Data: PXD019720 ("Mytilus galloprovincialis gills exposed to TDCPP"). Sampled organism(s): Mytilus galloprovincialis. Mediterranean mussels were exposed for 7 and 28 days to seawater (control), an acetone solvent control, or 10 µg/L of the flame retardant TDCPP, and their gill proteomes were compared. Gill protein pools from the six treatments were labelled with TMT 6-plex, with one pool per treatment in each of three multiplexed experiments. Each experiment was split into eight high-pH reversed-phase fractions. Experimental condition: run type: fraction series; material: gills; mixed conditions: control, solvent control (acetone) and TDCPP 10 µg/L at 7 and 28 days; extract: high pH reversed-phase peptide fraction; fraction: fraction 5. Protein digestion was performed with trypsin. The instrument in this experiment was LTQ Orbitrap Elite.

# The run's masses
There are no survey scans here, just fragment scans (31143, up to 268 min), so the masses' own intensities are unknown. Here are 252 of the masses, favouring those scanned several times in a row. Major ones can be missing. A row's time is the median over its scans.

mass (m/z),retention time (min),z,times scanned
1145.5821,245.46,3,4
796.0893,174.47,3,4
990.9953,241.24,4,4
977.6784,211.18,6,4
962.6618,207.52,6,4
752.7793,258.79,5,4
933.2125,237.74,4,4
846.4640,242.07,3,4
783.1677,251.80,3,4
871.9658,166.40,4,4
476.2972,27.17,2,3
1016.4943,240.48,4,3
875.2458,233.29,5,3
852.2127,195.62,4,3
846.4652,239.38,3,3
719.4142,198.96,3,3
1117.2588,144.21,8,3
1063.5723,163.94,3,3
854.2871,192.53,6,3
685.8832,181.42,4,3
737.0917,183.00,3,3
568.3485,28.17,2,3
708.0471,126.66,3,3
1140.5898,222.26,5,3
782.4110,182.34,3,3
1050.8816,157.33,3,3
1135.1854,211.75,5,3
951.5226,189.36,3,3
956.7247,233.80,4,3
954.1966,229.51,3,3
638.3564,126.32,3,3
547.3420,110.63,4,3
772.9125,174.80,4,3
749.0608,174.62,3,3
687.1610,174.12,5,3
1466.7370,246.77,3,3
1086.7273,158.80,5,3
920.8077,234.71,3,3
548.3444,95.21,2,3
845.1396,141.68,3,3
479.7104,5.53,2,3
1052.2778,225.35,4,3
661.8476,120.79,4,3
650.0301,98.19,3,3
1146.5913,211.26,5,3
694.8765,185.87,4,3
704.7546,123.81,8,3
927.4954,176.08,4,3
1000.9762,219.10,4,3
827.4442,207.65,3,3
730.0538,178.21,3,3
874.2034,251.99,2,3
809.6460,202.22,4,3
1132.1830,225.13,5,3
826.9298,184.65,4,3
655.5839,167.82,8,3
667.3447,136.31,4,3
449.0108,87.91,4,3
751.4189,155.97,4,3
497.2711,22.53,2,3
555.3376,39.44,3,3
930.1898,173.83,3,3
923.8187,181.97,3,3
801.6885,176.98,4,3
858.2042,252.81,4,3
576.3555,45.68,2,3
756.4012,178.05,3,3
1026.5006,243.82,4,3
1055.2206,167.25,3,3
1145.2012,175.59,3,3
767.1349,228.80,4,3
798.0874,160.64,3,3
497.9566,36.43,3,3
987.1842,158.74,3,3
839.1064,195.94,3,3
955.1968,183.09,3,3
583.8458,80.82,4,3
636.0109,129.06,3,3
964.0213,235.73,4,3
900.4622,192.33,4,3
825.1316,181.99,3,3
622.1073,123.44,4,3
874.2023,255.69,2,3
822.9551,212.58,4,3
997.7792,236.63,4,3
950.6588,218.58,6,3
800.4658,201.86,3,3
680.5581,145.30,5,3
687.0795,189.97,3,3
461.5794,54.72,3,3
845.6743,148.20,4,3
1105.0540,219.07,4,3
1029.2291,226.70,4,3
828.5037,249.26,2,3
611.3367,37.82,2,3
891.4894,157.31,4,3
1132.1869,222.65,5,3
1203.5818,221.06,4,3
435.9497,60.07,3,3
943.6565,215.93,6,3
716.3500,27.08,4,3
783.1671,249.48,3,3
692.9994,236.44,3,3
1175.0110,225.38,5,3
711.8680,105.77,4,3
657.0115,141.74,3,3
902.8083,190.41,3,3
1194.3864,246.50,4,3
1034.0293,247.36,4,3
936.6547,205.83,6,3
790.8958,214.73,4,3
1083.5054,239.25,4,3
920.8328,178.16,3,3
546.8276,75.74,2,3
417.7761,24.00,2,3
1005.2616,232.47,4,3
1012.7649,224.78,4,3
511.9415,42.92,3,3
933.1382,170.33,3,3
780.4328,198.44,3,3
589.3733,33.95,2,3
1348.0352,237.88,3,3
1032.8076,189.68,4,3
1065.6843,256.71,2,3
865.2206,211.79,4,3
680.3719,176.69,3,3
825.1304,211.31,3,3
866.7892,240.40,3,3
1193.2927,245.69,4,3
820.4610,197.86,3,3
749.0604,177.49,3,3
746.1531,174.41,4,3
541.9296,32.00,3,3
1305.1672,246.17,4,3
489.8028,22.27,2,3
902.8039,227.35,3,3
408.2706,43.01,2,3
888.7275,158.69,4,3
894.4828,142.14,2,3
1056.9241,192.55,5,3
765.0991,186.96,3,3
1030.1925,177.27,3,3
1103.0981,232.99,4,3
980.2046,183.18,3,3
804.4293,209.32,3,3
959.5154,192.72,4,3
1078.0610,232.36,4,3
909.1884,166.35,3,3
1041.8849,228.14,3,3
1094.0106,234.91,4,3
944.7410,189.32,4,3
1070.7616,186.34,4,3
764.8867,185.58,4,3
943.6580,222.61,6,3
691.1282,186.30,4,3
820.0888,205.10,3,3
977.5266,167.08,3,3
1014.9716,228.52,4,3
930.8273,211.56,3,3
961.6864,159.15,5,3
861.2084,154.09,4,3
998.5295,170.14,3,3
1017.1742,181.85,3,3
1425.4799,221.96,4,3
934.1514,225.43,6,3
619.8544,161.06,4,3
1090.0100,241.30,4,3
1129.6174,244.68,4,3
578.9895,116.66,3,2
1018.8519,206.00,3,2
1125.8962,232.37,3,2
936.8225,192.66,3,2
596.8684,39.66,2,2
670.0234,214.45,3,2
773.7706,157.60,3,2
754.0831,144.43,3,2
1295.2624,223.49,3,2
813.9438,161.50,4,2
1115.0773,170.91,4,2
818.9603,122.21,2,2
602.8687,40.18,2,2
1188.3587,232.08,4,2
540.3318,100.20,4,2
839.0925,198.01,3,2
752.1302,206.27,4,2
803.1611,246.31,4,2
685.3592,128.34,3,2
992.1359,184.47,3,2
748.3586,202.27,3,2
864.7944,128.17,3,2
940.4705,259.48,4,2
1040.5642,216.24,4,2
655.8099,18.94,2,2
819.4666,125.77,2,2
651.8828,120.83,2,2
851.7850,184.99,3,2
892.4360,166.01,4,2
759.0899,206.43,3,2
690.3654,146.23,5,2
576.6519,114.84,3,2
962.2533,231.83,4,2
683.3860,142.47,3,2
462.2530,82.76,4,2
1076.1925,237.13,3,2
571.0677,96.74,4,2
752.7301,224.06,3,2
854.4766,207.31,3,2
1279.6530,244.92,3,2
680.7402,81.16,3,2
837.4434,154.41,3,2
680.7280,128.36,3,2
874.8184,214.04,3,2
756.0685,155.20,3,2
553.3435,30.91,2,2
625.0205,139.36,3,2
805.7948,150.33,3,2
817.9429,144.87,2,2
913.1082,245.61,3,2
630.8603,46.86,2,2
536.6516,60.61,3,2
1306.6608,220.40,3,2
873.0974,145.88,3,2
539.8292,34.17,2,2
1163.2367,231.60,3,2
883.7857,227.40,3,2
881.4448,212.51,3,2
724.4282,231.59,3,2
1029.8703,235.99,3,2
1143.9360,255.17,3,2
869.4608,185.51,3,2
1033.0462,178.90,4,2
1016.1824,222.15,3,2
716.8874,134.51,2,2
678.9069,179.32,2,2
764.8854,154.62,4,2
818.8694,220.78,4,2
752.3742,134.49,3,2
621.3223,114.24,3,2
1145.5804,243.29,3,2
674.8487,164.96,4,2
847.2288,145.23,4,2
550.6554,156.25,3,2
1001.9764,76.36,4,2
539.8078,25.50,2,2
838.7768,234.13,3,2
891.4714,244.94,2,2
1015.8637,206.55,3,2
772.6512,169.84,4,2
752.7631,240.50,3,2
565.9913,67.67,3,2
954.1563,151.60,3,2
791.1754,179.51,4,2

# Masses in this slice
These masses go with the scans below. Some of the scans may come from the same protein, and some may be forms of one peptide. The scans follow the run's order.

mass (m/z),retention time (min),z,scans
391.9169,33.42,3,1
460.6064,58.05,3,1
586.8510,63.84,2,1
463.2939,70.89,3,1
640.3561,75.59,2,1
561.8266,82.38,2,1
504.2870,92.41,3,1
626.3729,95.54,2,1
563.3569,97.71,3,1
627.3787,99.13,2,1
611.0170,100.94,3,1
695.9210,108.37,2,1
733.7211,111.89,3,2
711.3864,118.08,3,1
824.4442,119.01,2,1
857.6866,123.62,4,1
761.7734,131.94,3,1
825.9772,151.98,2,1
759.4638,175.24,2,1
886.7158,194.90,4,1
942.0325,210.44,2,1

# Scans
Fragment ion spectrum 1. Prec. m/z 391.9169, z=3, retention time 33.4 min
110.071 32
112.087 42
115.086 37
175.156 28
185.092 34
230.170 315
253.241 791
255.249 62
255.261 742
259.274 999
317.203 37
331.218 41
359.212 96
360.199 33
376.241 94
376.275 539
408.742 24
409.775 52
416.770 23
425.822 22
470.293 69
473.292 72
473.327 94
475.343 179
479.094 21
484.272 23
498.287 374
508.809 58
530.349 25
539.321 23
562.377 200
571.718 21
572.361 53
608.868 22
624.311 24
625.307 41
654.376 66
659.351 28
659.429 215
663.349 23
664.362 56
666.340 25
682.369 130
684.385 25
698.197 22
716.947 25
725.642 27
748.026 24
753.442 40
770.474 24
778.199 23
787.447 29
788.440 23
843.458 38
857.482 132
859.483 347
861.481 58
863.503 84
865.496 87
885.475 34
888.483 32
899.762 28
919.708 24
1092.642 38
Matches: unidentified

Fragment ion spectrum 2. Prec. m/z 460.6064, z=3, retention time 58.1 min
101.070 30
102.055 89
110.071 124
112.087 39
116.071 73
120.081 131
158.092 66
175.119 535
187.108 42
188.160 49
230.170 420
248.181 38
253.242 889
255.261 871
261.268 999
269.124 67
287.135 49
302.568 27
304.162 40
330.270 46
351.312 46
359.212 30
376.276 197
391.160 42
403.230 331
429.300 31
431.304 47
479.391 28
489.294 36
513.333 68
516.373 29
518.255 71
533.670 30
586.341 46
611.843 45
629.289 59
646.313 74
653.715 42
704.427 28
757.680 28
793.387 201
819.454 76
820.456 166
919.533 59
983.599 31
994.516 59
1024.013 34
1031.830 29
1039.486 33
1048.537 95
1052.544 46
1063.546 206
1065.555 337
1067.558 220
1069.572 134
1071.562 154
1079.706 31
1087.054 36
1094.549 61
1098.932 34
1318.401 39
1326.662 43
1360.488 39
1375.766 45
Matches: {"[TMT6plex]-K[TMT6plex]FQDVER": 0.99}
Source protein: EF-hand domain-containing protein (MGAL_10B044847, A0A8B6BEK1)
What each peak is: [(101.070, "Q immonium"), (102.055, "E immonium"), (112.087, "R-NH3 immonium"), (120.081, "F immonium"), (158.092, "y(1)-NH3"), (175.119, "y(1)"), (230.170, "whole tag"), (287.135, "y(2)-NH3"), (304.162, "y(2)"), (403.230, "y(3)"), (489.294, "b(4)^2+"), (518.255, "y(4)"), (629.289, "y(5)-NH3"), (646.313, "y(5)"), (793.387, "y(6)")]

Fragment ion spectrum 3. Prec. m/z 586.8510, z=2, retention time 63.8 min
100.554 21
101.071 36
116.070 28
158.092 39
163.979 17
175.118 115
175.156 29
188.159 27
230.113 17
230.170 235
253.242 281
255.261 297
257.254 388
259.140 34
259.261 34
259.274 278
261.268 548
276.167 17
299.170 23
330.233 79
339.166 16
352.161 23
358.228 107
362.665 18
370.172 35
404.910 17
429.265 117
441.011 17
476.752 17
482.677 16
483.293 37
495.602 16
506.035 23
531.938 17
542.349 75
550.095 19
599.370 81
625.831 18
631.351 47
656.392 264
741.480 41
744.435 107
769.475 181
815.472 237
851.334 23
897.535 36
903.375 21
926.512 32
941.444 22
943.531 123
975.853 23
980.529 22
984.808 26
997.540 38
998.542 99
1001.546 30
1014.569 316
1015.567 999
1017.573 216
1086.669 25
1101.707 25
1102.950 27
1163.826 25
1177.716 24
Matches: {"[TMT6plex]-QAIGGLQTR": 0.99}
Source protein: Putative C1q domain containing protein MgC1q44 (MgC1q44, F0V481)
What each peak is: [(101.071, "Q immonium"), (158.092, "y(1)-NH3"), (175.118, "y(1)"), (230.170, "whole tag"), (259.140, "y(2)-NH3"), (276.167, "y(2)"), (299.170, "int GLQ"), (330.233, "a(1)"), (358.228, "b(1)"), (429.265, "b(2)"), (542.349, "b(3)"), (599.370, "b(4)"), (631.351, "y(6)"), (656.392, "b(5)"), (741.480, "a(6)"), (744.435, "y(7)"), (769.475, "b(6)"), (815.472, "y(8)"), (897.535, "b(7)")]

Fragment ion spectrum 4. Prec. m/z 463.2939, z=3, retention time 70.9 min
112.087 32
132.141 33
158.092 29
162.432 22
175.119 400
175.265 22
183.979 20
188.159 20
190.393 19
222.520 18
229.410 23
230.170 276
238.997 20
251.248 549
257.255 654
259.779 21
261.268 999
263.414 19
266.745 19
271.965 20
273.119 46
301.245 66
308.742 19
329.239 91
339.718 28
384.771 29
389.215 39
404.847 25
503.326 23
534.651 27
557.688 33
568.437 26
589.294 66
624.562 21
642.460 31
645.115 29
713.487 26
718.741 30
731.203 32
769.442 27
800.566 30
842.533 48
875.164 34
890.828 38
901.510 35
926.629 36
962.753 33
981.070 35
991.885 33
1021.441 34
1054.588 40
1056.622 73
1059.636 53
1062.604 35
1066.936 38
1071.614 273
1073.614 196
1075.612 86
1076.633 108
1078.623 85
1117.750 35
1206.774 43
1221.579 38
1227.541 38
Matches: {"[TMT6plex]-VLK[TMT6plex]AEVDR": 0.60}
Source protein: Putative C1q domain containing protein MgC1q44 (MgC1q44, F0V481), if the peptide is right
What each peak is: [(112.087, "R-NH3 immonium"), (158.092, "y(1)-NH3"), (175.119, "y(1)"), (230.170, "whole tag"), (273.119, "y(2)-NH3"), (301.245, "a(1)"), (329.239, "b(1)"), (389.215, "y(3)"), (589.294, "y(5)"), (1059.636, "y(7)")]

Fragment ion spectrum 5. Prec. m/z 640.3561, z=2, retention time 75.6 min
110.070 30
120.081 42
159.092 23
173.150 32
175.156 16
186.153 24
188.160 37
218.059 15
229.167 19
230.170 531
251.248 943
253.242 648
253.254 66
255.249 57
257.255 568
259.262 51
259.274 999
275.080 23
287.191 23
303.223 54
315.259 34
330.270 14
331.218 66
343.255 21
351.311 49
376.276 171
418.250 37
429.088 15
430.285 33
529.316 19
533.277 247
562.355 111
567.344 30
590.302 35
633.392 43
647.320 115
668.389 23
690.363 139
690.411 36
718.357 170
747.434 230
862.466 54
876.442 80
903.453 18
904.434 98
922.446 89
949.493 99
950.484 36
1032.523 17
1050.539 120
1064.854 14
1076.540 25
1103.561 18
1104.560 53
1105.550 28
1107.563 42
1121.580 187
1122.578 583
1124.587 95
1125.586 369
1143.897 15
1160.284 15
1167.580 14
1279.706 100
Matches: {"[TMT6plex]-TSDGGAWK[TMT6plex]": 0.99}
Source protein: Putative C1q domain containing protein MgC1q44 (MgC1q44, F0V481)
What each peak is: [(159.092, "W immonium"), (230.170, "whole tag"), (303.223, "a(1)"), (331.218, "b(1)"), (376.276, "y(1)"), (418.250, "b(2)"), (533.277, "b(3)"), (562.355, "y(2)"), (590.302, "b(4)"), (633.392, "y(3)"), (647.320, "b(5)"), (690.363, "a(6)"), (690.411, "y(4)"), (718.357, "b(6)"), (747.434, "y(5)"), (862.466, "y(6)"), (876.442, "a(7)"), (904.434, "b(7)"), (949.493, "y(7)"), (1279.706, "p")]

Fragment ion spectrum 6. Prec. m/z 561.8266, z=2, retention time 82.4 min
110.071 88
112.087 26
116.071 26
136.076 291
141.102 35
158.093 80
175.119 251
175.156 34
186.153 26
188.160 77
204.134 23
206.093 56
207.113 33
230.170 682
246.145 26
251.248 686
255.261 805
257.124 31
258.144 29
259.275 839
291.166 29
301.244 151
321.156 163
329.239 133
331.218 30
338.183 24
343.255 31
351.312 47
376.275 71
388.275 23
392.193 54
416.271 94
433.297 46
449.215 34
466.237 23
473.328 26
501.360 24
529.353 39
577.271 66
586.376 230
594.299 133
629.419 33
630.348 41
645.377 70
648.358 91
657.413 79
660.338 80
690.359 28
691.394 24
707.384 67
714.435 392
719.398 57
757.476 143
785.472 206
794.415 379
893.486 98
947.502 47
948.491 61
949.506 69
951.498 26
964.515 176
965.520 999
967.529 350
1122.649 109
Matches: {"[TMT6plex]-VSLGAGAYR": 0.99}
Source protein: Aspartate aminotransferase (MGAL_10B071831, A0A8B6G9A0)
What each peak is: [(112.087, "R-NH3 immonium"), (136.076, "Y immonium"), (158.093, "y(1)-NH3"), (175.119, "y(1)"), (230.170, "whole tag"), (257.124, "int GAGA"), (258.144, "int SLG"), (301.244, "a(1)"), (321.156, "y(2)-NH3"), (329.239, "b(1)"), (338.183, "y(2)"), (388.275, "a(2)"), (392.193, "y(3)-NH3"), (416.271, "b(2)"), (449.215, "y(4)-NH3"), (466.237, "y(4)"), (501.360, "a(3)"), (529.353, "b(3)"), (577.271, "y(6)-NH3"), (586.376, "b(4)"), (594.299, "y(6)"), (629.419, "a(5)"), (657.413, "b(5)"), (690.359, "y(7)-NH3"), (707.384, "y(7)"), (714.435, "b(6)"), (757.476, "a(7)"), (785.472, "b(7)"), (794.415, "y(8)"), (1122.649, "p")]

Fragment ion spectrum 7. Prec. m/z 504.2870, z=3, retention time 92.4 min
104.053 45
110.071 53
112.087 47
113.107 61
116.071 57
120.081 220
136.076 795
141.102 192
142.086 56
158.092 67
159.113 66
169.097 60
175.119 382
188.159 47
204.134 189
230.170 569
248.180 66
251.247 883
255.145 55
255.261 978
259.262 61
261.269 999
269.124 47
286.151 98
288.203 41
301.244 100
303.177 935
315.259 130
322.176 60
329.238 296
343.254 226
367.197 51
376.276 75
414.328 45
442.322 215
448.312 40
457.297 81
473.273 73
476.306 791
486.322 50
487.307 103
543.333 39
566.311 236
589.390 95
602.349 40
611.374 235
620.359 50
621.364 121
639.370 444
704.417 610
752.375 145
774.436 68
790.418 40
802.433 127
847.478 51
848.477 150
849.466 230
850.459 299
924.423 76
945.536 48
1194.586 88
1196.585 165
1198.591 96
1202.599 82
Matches: {"[TMT6plex]-K[TMT6plex]GDADFMIR": 0.90}
Source protein: EF-hand domain-containing protein (MGAL_10B044847, A0A8B6BEK1)
What each peak is: [(104.053, "M immonium"), (112.087, "R-NH3 immonium"), (120.081, "F immonium"), (158.092, "y(1)-NH3"), (175.119, "y(1)"), (230.170, "whole tag"), (288.203, "y(2)"), (473.273, "b(5)^2+"), (566.311, "y(4)"), (752.375, "y(6)"), (924.423, "y(8)"), (945.536, "b(5)")]

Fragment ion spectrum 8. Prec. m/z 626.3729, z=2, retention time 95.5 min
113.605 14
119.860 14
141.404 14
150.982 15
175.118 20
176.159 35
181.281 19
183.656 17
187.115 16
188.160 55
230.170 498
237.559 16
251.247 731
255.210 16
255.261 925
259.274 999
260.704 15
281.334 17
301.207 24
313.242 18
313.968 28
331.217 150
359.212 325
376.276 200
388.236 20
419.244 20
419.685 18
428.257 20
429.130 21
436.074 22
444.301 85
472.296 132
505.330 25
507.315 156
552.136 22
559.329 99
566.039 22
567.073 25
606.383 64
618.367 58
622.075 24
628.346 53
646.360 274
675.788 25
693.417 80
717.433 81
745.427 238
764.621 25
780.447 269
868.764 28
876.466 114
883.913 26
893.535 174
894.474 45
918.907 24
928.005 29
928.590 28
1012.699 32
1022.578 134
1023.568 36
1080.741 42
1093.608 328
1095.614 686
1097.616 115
Matches: {"[TMT6plex]-EISSVMK[TMT6plex]": 0.99}
Source protein: Aspartate aminotransferase (MGAL_10B071831, A0A8B6G9A0)
What each peak is: [(230.170, "whole tag"), (331.217, "a(1)"), (359.212, "b(1)"), (376.276, "y(1)"), (444.301, "a(2)"), (472.296, "b(2)"), (507.315, "y(2)"), (559.329, "b(3)"), (606.383, "y(3)"), (618.367, "a(4)"), (628.346, "b(4)-H2O"), (646.360, "b(4)"), (693.417, "y(4)"), (717.433, "a(5)"), (745.427, "b(5)"), (780.447, "y(5)"), (876.466, "b(6)"), (893.535, "y(6)")]

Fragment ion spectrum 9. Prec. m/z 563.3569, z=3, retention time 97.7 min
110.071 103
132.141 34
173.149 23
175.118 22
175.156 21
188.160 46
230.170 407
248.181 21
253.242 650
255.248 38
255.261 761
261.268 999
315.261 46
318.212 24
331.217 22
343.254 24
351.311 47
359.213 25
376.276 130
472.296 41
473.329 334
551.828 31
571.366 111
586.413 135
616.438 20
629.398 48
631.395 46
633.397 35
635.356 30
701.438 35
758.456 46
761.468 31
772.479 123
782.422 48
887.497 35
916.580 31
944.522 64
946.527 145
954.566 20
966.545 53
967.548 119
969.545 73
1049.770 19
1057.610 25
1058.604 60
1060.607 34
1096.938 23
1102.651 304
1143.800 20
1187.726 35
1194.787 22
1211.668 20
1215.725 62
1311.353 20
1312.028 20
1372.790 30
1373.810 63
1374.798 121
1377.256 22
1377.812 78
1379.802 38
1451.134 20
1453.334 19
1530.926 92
Matches: {"[TMT6plex]-TK[TMT6plex]LDADLPK[TMT6plex]": 0.99}
Source protein: PARP-type domain-containing protein (MGAL_10B084903, A0A8B6FDX7)
What each peak is: [(230.170, "whole tag"), (331.217, "b(1)"), (376.276, "y(1)"), (473.329, "y(2)"), (551.828, "b(6)^2+"), (586.413, "y(3)"), (701.438, "y(4)"), (772.479, "y(5)"), (887.497, "y(6)"), (916.580, "b(4)"), (1102.651, "b(6)"), (1215.725, "b(7)")]

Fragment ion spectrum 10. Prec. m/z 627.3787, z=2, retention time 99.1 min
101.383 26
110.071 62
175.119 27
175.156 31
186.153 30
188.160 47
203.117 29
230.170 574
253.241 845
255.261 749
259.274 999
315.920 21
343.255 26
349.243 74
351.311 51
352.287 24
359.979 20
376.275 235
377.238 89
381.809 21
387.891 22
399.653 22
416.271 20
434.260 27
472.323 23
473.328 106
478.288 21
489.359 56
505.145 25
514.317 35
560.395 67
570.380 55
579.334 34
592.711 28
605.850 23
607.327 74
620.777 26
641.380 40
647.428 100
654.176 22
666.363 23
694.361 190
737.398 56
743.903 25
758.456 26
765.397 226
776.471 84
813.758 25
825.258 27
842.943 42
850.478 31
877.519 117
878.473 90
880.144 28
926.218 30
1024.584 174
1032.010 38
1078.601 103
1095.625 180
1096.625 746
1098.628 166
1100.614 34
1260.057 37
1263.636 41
Matches: {"[TMT6plex]-FTESAIK[TMT6plex]": 0.99}
Source protein: Doublecortin domain-containing protein (MGAL_10B071008, A0A8B6FSL6)
What each peak is: [(230.170, "whole tag"), (349.243, "a(1)"), (376.275, "y(1)"), (377.238, "b(1)"), (478.288, "b(2)"), (489.359, "y(2)"), (560.395, "y(3)"), (579.334, "a(3)"), (607.327, "b(3)"), (647.428, "y(4)"), (666.363, "a(4)"), (694.361, "b(4)"), (737.398, "a(5)"), (758.456, "y(5)-H2O"), (765.397, "b(5)"), (776.471, "y(5)"), (877.519, "y(6)"), (878.473, "b(6)")]

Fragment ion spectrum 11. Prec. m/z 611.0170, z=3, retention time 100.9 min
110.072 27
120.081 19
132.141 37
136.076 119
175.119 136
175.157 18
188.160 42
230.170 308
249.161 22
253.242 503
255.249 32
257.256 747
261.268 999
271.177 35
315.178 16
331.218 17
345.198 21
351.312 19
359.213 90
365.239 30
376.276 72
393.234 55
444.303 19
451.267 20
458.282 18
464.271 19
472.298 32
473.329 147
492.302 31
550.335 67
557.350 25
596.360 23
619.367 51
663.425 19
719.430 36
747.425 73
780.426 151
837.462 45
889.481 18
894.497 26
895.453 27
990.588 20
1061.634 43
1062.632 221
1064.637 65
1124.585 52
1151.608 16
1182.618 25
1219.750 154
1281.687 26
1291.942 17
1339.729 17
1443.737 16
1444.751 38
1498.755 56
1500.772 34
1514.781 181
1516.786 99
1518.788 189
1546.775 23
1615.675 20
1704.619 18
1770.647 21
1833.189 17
Matches: {"[TMT6plex]-YVSK[TMT6plex]DTEVYLR": 0.90}
Source protein: a variant or close relative of Putative C1q domain containing protein MgC1q44 (MgC1q44, F0V481)
What each peak is: [(136.076, "Y immonium"), (175.119, "y(1)"), (230.170, "whole tag"), (271.177, "y(2)-NH3"), (365.239, "a(1)"), (393.234, "b(1)"), (451.267, "y(3)"), (492.302, "b(2)"), (550.335, "y(4)"), (780.426, "y(6)"), (895.453, "y(7)")]

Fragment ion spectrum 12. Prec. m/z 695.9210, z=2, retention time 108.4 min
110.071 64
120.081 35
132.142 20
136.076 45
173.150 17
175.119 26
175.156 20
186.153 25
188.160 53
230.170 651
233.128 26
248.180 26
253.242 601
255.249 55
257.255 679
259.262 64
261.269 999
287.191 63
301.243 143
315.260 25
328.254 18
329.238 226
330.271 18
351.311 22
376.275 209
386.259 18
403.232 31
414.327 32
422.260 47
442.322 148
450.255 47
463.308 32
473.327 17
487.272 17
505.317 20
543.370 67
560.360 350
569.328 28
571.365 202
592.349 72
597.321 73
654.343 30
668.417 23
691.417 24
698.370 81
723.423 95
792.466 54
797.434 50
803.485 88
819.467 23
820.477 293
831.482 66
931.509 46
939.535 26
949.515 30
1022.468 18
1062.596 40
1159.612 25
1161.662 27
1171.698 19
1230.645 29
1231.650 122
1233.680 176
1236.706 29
Matches: {"[TMT6plex]-VLEPYPSK[TMT6plex]": 0.99}
Source protein: leucine--tRNA ligase (MGAL_10B060990, A0A8B6HAP3)
What each peak is: [(136.076, "Y immonium"), (230.170, "whole tag"), (301.243, "a(1)"), (329.238, "b(1)"), (376.275, "y(1)"), (414.327, "a(2)"), (442.322, "b(2)"), (463.308, "y(2)"), (543.370, "a(3)"), (560.360, "y(3)"), (571.365, "b(3)"), (668.417, "b(4)"), (723.423, "y(4)"), (803.485, "a(5)"), (820.477, "y(5)"), (831.482, "b(5)"), (931.509, "y(6)-H2O"), (949.515, "y(6)"), (1062.596, "y(7)")]

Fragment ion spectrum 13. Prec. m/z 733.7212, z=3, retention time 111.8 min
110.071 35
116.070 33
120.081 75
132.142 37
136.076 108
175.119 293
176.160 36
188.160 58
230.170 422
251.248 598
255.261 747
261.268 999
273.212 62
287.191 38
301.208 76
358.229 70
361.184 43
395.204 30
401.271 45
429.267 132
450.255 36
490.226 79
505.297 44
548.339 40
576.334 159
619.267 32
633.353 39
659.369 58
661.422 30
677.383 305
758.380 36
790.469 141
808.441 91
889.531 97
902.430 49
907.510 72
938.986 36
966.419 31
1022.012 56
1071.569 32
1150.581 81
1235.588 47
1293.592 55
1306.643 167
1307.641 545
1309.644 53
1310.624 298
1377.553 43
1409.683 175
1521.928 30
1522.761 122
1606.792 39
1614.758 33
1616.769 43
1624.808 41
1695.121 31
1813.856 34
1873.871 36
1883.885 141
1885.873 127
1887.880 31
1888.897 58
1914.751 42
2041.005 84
Matches: {"[TMT6plex]-AGAFTLVC[Carbamidomethyl]SSK[TMT6plex]EEADR": 0.99}
Source protein: Aspartate aminotransferase (MGAL_10B071831, A0A8B6G9A0)
What each peak is: [(120.081, "F immonium"), (175.119, "y(1)"), (230.170, "whole tag"), (273.212, "a(1)"), (301.208, "b(1)"), (358.229, "b(2)"), (361.184, "y(3)"), (401.271, "a(3)"), (429.267, "b(3)"), (490.226, "y(4)"), (548.339, "a(4)"), (576.334, "b(4)"), (619.267, "y(5)"), (659.369, "b(5)-H2O"), (677.383, "b(5)"), (790.469, "b(6)"), (889.531, "b(7)"), (1150.581, "y(8)"), (1293.592, "y(9)-NH3"), (1310.624, "y(9)"), (1409.683, "y(10)"), (1522.761, "y(11)"), (1606.792, "y(12)-NH3")]

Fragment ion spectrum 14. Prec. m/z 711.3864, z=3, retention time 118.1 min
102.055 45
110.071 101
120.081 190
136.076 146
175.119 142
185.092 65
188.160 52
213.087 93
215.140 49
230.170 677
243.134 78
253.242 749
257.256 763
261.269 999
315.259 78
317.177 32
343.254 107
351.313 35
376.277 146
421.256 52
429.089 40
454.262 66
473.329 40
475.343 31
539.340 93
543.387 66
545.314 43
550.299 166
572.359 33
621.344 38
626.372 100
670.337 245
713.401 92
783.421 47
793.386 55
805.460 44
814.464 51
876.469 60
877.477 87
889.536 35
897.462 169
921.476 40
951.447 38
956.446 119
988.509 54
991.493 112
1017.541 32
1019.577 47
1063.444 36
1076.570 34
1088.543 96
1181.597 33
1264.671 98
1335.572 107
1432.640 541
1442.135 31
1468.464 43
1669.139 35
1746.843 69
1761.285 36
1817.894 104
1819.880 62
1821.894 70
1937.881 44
Matches: {"[TMT6plex]-LK[TMT6plex]PSYEYQDEVFR": 0.99}
Source protein: Nitric oxide synthase 1 (MGAL_10B001280, A0A8B6G6T2)
What each peak is: [(102.055, "E immonium"), (120.081, "F immonium"), (136.076, "Y immonium"), (175.119, "y(1)"), (230.170, "whole tag"), (315.259, "a(1)"), (343.254, "b(1)"), (421.256, "y(3)"), (550.299, "y(4)"), (783.421, "b(9)-NH3^2+"), (793.386, "y(6)"), (956.446, "y(7)"), (1432.640, "y(11)")]

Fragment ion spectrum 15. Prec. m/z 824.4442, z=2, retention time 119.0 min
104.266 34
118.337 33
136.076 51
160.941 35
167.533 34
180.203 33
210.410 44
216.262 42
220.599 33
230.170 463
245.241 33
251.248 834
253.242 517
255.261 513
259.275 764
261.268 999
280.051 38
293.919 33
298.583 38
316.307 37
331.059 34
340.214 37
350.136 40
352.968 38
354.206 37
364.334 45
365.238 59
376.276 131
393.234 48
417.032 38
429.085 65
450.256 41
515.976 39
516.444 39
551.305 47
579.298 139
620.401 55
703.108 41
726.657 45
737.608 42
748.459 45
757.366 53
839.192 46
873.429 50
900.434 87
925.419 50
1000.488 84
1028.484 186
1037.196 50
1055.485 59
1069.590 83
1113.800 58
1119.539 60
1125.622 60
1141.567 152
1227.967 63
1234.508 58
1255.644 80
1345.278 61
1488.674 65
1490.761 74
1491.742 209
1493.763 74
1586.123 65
Matches: {"[TMT6plex]-YGEYGTQLMK[TMT6plex]": 0.99}
Source protein: Putative C1q domain containing protein MgC1q44 (MgC1q44, F0V481)
What each peak is: [(136.076, "Y immonium"), (230.170, "whole tag"), (365.238, "a(1)"), (376.276, "y(1)"), (393.234, "b(1)"), (450.256, "b(2)"), (551.305, "a(3)"), (579.298, "b(3)"), (620.401, "y(3)"), (748.459, "y(4)"), (900.434, "b(6)"), (1000.488, "a(7)"), (1028.484, "b(7)"), (1069.590, "y(7)"), (1141.567, "b(8)")]

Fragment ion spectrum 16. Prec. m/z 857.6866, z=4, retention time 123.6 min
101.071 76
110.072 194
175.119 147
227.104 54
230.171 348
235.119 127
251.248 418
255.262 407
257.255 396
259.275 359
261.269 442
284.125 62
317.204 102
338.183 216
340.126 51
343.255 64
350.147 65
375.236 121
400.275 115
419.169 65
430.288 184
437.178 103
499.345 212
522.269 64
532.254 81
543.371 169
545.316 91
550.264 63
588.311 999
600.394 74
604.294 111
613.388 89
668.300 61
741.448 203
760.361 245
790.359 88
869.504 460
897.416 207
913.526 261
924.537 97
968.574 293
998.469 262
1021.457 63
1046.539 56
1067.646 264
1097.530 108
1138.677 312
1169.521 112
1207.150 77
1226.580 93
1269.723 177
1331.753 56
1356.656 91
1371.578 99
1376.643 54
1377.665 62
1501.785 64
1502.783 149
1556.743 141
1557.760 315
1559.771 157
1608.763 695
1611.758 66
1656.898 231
Matches: {"[TMT6plex]-LGVNQQVVAMPHDSIPEGVEVTHGDPNTTR as its M+1 isotope": 0.99}
Source protein: EF-hand domain-containing protein (MGAL_10B044847, A0A8B6BEK1)
What each peak is: [(101.071, "Q immonium"), (110.072, "H immonium"), (175.119, "y(1)"), (227.104, "int PE"), (230.171, "whole tag"), (235.119, "int PH"), (284.125, "int PEG"), (338.183, "int VTH"), (340.126, "int HDS"), (343.255, "b(1)"), (350.147, "int PHD"), (400.275, "b(2)"), (437.178, "int PHDS"), (499.345, "b(3)"), (550.264, "int PHDSI"), (588.311, "y(5)"), (613.388, "b(4)"), (741.448, "b(5)"), (760.361, "y(7)"), (869.504, "b(6)"), (897.416, "y(8)"), (968.574, "b(7)"), (998.469, "y(9)"), (1067.646, "b(8)"), (1097.530, "y(10)"), (1138.677, "b(9)"), (1226.580, "y(11)"), (1269.723, "b(10)"), (1608.763, "y(15)")]

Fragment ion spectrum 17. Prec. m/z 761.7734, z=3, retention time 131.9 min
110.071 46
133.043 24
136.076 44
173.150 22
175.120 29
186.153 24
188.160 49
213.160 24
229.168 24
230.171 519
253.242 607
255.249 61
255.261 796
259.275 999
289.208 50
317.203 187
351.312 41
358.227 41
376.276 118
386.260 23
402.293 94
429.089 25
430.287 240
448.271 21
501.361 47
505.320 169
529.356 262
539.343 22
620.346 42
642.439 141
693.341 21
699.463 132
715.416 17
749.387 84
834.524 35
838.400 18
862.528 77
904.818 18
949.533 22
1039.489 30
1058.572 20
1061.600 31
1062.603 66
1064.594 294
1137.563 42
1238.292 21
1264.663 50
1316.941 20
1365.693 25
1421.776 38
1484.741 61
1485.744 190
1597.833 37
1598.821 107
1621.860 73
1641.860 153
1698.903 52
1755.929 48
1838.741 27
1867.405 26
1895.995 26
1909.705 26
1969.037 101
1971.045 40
Matches: {"[TMT6plex]-SIVLGYSDLK[TMT6plex]EDEK[TMT6plex]": 0.99}
Source protein: PARP-type domain-containing protein (MGAL_10B084903, A0A8B6FDX7)
What each peak is: [(136.076, "Y immonium"), (230.171, "whole tag"), (289.208, "a(1)"), (317.203, "b(1)"), (376.276, "y(1)"), (402.293, "a(2)"), (430.287, "b(2)"), (501.361, "a(3)"), (505.320, "y(2)"), (529.356, "b(3)"), (620.346, "y(3)"), (642.439, "b(4)"), (699.463, "b(5)"), (715.416, "int DLK[TMT6plex]E"), (749.387, "y(4)"), (862.528, "b(6)"), (1064.594, "b(8)")]

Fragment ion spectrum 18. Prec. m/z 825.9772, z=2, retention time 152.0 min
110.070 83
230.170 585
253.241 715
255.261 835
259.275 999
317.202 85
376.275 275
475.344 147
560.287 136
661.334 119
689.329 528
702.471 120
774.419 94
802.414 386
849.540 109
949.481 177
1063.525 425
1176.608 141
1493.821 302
Matches: {"[TMT6plex]-SNEELFNLVK[TMT6plex]": 0.99}
Source protein: EF-hand domain-containing protein (MGAL_10B044847, A0A8B6BEK1)
What each peak is: [(230.170, "whole tag"), (317.202, "b(1)"), (376.275, "y(1)"), (475.344, "y(2)"), (560.287, "b(3)"), (661.334, "a(4)"), (689.329, "b(4)"), (702.471, "y(4)"), (774.419, "a(5)"), (802.414, "b(5)"), (849.540, "y(5)"), (949.481, "b(6)"), (1063.525, "b(7)"), (1176.608, "b(8)")]

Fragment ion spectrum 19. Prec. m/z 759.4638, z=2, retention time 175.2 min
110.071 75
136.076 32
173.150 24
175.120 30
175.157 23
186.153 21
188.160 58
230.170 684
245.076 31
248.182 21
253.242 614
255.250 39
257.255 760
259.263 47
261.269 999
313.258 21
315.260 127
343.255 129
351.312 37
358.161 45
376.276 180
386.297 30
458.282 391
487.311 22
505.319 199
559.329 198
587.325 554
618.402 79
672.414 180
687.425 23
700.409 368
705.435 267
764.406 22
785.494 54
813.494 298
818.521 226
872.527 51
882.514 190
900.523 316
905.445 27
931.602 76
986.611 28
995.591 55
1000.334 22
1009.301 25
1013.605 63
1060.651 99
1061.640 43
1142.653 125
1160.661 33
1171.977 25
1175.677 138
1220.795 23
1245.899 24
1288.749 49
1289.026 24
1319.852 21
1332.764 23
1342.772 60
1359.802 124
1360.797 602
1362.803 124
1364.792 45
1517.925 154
Matches: {"[TMT6plex]-LDEILSIEK[TMT6plex]": 0.99}
Source protein: leucine--tRNA ligase (MGAL_10B060990, A0A8B6HAP3)
What each peak is: [(230.170, "whole tag"), (245.076, "int DE"), (315.260, "a(1)"), (343.255, "b(1)"), (358.161, "int DEI"), (376.276, "y(1)"), (458.282, "b(2)"), (487.311, "y(2)-H2O"), (505.319, "y(2)"), (559.329, "a(3)"), (587.325, "b(3)"), (618.402, "y(3)"), (672.414, "a(4)"), (687.425, "y(4)-H2O"), (700.409, "b(4)"), (705.435, "y(4)"), (785.494, "a(5)"), (813.494, "b(5)"), (818.521, "y(5)"), (872.527, "a(6)"), (882.514, "b(6)-H2O"), (900.523, "b(6)"), (931.602, "y(6)"), (995.591, "b(7)-H2O"), (1013.605, "b(7)"), (1060.651, "y(7)"), (1142.653, "b(8)"), (1175.677, "y(8)"), (1517.925, "p")]

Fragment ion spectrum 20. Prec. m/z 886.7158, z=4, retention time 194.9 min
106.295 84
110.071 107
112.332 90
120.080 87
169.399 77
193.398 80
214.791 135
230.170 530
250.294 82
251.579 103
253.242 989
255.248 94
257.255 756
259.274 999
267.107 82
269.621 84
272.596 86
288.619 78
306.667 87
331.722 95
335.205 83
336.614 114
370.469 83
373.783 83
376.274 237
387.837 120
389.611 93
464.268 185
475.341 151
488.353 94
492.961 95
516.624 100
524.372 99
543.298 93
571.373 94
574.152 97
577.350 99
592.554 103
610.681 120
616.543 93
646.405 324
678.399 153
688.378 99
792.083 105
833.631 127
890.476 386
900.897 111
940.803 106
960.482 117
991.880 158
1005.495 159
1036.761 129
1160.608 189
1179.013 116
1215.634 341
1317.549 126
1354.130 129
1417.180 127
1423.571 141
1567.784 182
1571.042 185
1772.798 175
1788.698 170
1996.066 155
Matches: {"[TMT6plex]-FSLTLRDDQYESFLDRLPLDEDGNVK[TMT6plex]": 0.90}
Source protein: EF-hand domain-containing protein (MGAL_10B044847, A0A8B6BEK1)
What each peak is: [(120.080, "F immonium"), (230.170, "whole tag"), (376.274, "y(1)"), (464.268, "b(2)"), (475.341, "y(2)"), (571.373, "y(3)-H2O"), (577.350, "b(3)"), (646.405, "y(4)"), (678.399, "b(4)"), (890.476, "y(6)"), (1005.495, "y(7)"), (1160.608, "b(8)-NH3"), (1215.634, "y(9)")]

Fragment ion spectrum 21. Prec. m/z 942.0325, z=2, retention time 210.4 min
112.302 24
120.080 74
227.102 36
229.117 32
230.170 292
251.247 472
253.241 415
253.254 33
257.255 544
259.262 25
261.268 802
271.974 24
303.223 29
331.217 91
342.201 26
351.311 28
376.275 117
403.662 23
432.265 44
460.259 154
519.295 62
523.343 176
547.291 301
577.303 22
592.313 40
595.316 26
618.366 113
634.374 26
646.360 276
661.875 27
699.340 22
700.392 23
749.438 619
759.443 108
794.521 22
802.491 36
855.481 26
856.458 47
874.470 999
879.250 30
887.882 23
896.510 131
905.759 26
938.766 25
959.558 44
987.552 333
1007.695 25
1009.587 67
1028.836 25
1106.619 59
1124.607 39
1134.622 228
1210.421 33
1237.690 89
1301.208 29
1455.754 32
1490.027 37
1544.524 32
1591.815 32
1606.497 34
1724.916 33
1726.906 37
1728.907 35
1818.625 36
Matches: {"[TMT6plex]-TESVLDLFPEFK[TMT6plex]": 0.99}
Source protein: Putative C1q domain containing protein MgC1q44 (MgC1q44, F0V481)
What each peak is: [(120.080, "F immonium"), (227.102, "int PE"), (229.117, "int LD"), (230.170, "whole tag"), (303.223, "a(1)"), (331.217, "b(1)"), (342.201, "int LDL"), (376.275, "y(1)"), (432.265, "a(2)"), (460.259, "b(2)"), (519.295, "a(3)"), (523.343, "y(2)"), (547.291, "b(3)"), (618.366, "a(4)"), (634.374, "y(3)-H2O"), (646.360, "b(4)"), (749.438, "y(4)"), (759.443, "b(5)"), (856.458, "b(6)-H2O"), (874.470, "b(6)"), (896.510, "y(5)"), (959.558, "a(7)"), (987.552, "b(7)"), (1009.587, "y(6)"), (1124.607, "y(7)"), (1134.622, "b(8)"), (1237.690, "y(8)")]

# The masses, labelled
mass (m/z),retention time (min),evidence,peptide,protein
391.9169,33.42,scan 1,no label,-
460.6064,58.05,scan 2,[TMT6plex]-K[TMT6plex]FQDVER,EF-hand domain-containing protein (A0A8B6BEK1)
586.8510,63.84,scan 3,[TMT6plex]-QAIGGLQTR,MgC1q44
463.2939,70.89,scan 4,[TMT6plex]-VLK[TMT6plex]AEVDR (uncertain),"MgC1q44, if the peptide is right"
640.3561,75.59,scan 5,[TMT6plex]-TSDGGAWK[TMT6plex],MgC1q44
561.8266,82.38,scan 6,[TMT6plex]-VSLGAGAYR,Aspartate aminotransferase (A0A8B6G9A0)
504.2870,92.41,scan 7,[TMT6plex]-K[TMT6plex]GDADFMIR,EF-hand domain-containing protein (A0A8B6BEK1)
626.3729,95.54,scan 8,[TMT6plex]-EISSVMK[TMT6plex],Aspartate aminotransferase (A0A8B6G9A0)
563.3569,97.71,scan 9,[TMT6plex]-TK[TMT6plex]LDADLPK[TMT6plex],PARP-type domain-containing protein (A0A8B6FDX7)
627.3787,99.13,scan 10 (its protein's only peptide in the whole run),[TMT6plex]-FTESAIK[TMT6plex],Doublecortin domain-containing protein (A0A8B6FSL6) (rests on one peptide)
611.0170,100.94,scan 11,[TMT6plex]-YVSK[TMT6plex]DTEVYLR,a variant or close relative of MgC1q44
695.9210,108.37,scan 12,[TMT6plex]-VLEPYPSK[TMT6plex],leucine--tRNA ligase (A0A8B6HAP3)
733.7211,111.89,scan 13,[TMT6plex]-AGAFTLVC[Carbamidomethyl]SSK[TMT6plex]EEADR,Aspartate aminotransferase (A0A8B6G9A0)
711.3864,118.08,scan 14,[TMT6plex]-LK[TMT6plex]PSYEYQDEVFR,Nitric oxide synthase 1 (A0A8B6G6T2)
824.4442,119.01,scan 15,[TMT6plex]-YGEYGTQLMK[TMT6plex],MgC1q44
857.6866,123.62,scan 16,[TMT6plex]-LGVNQQVVAMPHDSIPEGVEVTHGDPNTTR as its M+1 isotope,EF-hand domain-containing protein (A0A8B6BEK1)
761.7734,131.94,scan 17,[TMT6plex]-SIVLGYSDLK[TMT6plex]EDEK[TMT6plex],PARP-type domain-containing protein (A0A8B6FDX7)
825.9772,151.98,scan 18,[TMT6plex]-SNEELFNLVK[TMT6plex],EF-hand domain-containing protein (A0A8B6BEK1)
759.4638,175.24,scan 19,[TMT6plex]-LDEILSIEK[TMT6plex],leucine--tRNA ligase (A0A8B6HAP3)
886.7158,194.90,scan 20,[TMT6plex]-FSLTLRDDQYESFLDRLPLDEDGNVK[TMT6plex],EF-hand domain-containing protein (A0A8B6BEK1)
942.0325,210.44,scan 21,[TMT6plex]-TESVLDLFPEFK[TMT6plex],MgC1q44

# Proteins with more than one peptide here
- Scans 2, 7, 16, 18 and 20: 5 peptides of EF-hand domain-containing protein (MGAL_10B044847, A0A8B6BEK1). These scans cover residues 82-111, 541-566, 627-636, 642-648 and 727-735 of its 948 residues.
- Scans 3, 5, 11, 15 and 21: 5 peptides of Putative C1q domain containing protein MgC1q44 (MgC1q44, F0V481) or of its close relatives. Scan 4 may belong here too.
- Scans 6, 8 and 13: 3 peptides of Aspartate aminotransferase (MGAL_10B071831, A0A8B6G9A0). These scans cover residues 58-66, 226-232 and 286-301 of its 428 residues.
- Scans 9 and 17: 2 peptides of PARP-type domain-containing protein (MGAL_10B084903, A0A8B6FDX7). These scans cover residues 88-110 of its 241 residues.
- Scans 12 and 19: 2 peptides of leucine--tRNA ligase (MGAL_10B060990, A0A8B6HAP3). These scans cover residues 43-51 and 298-305 of its 1177 residues.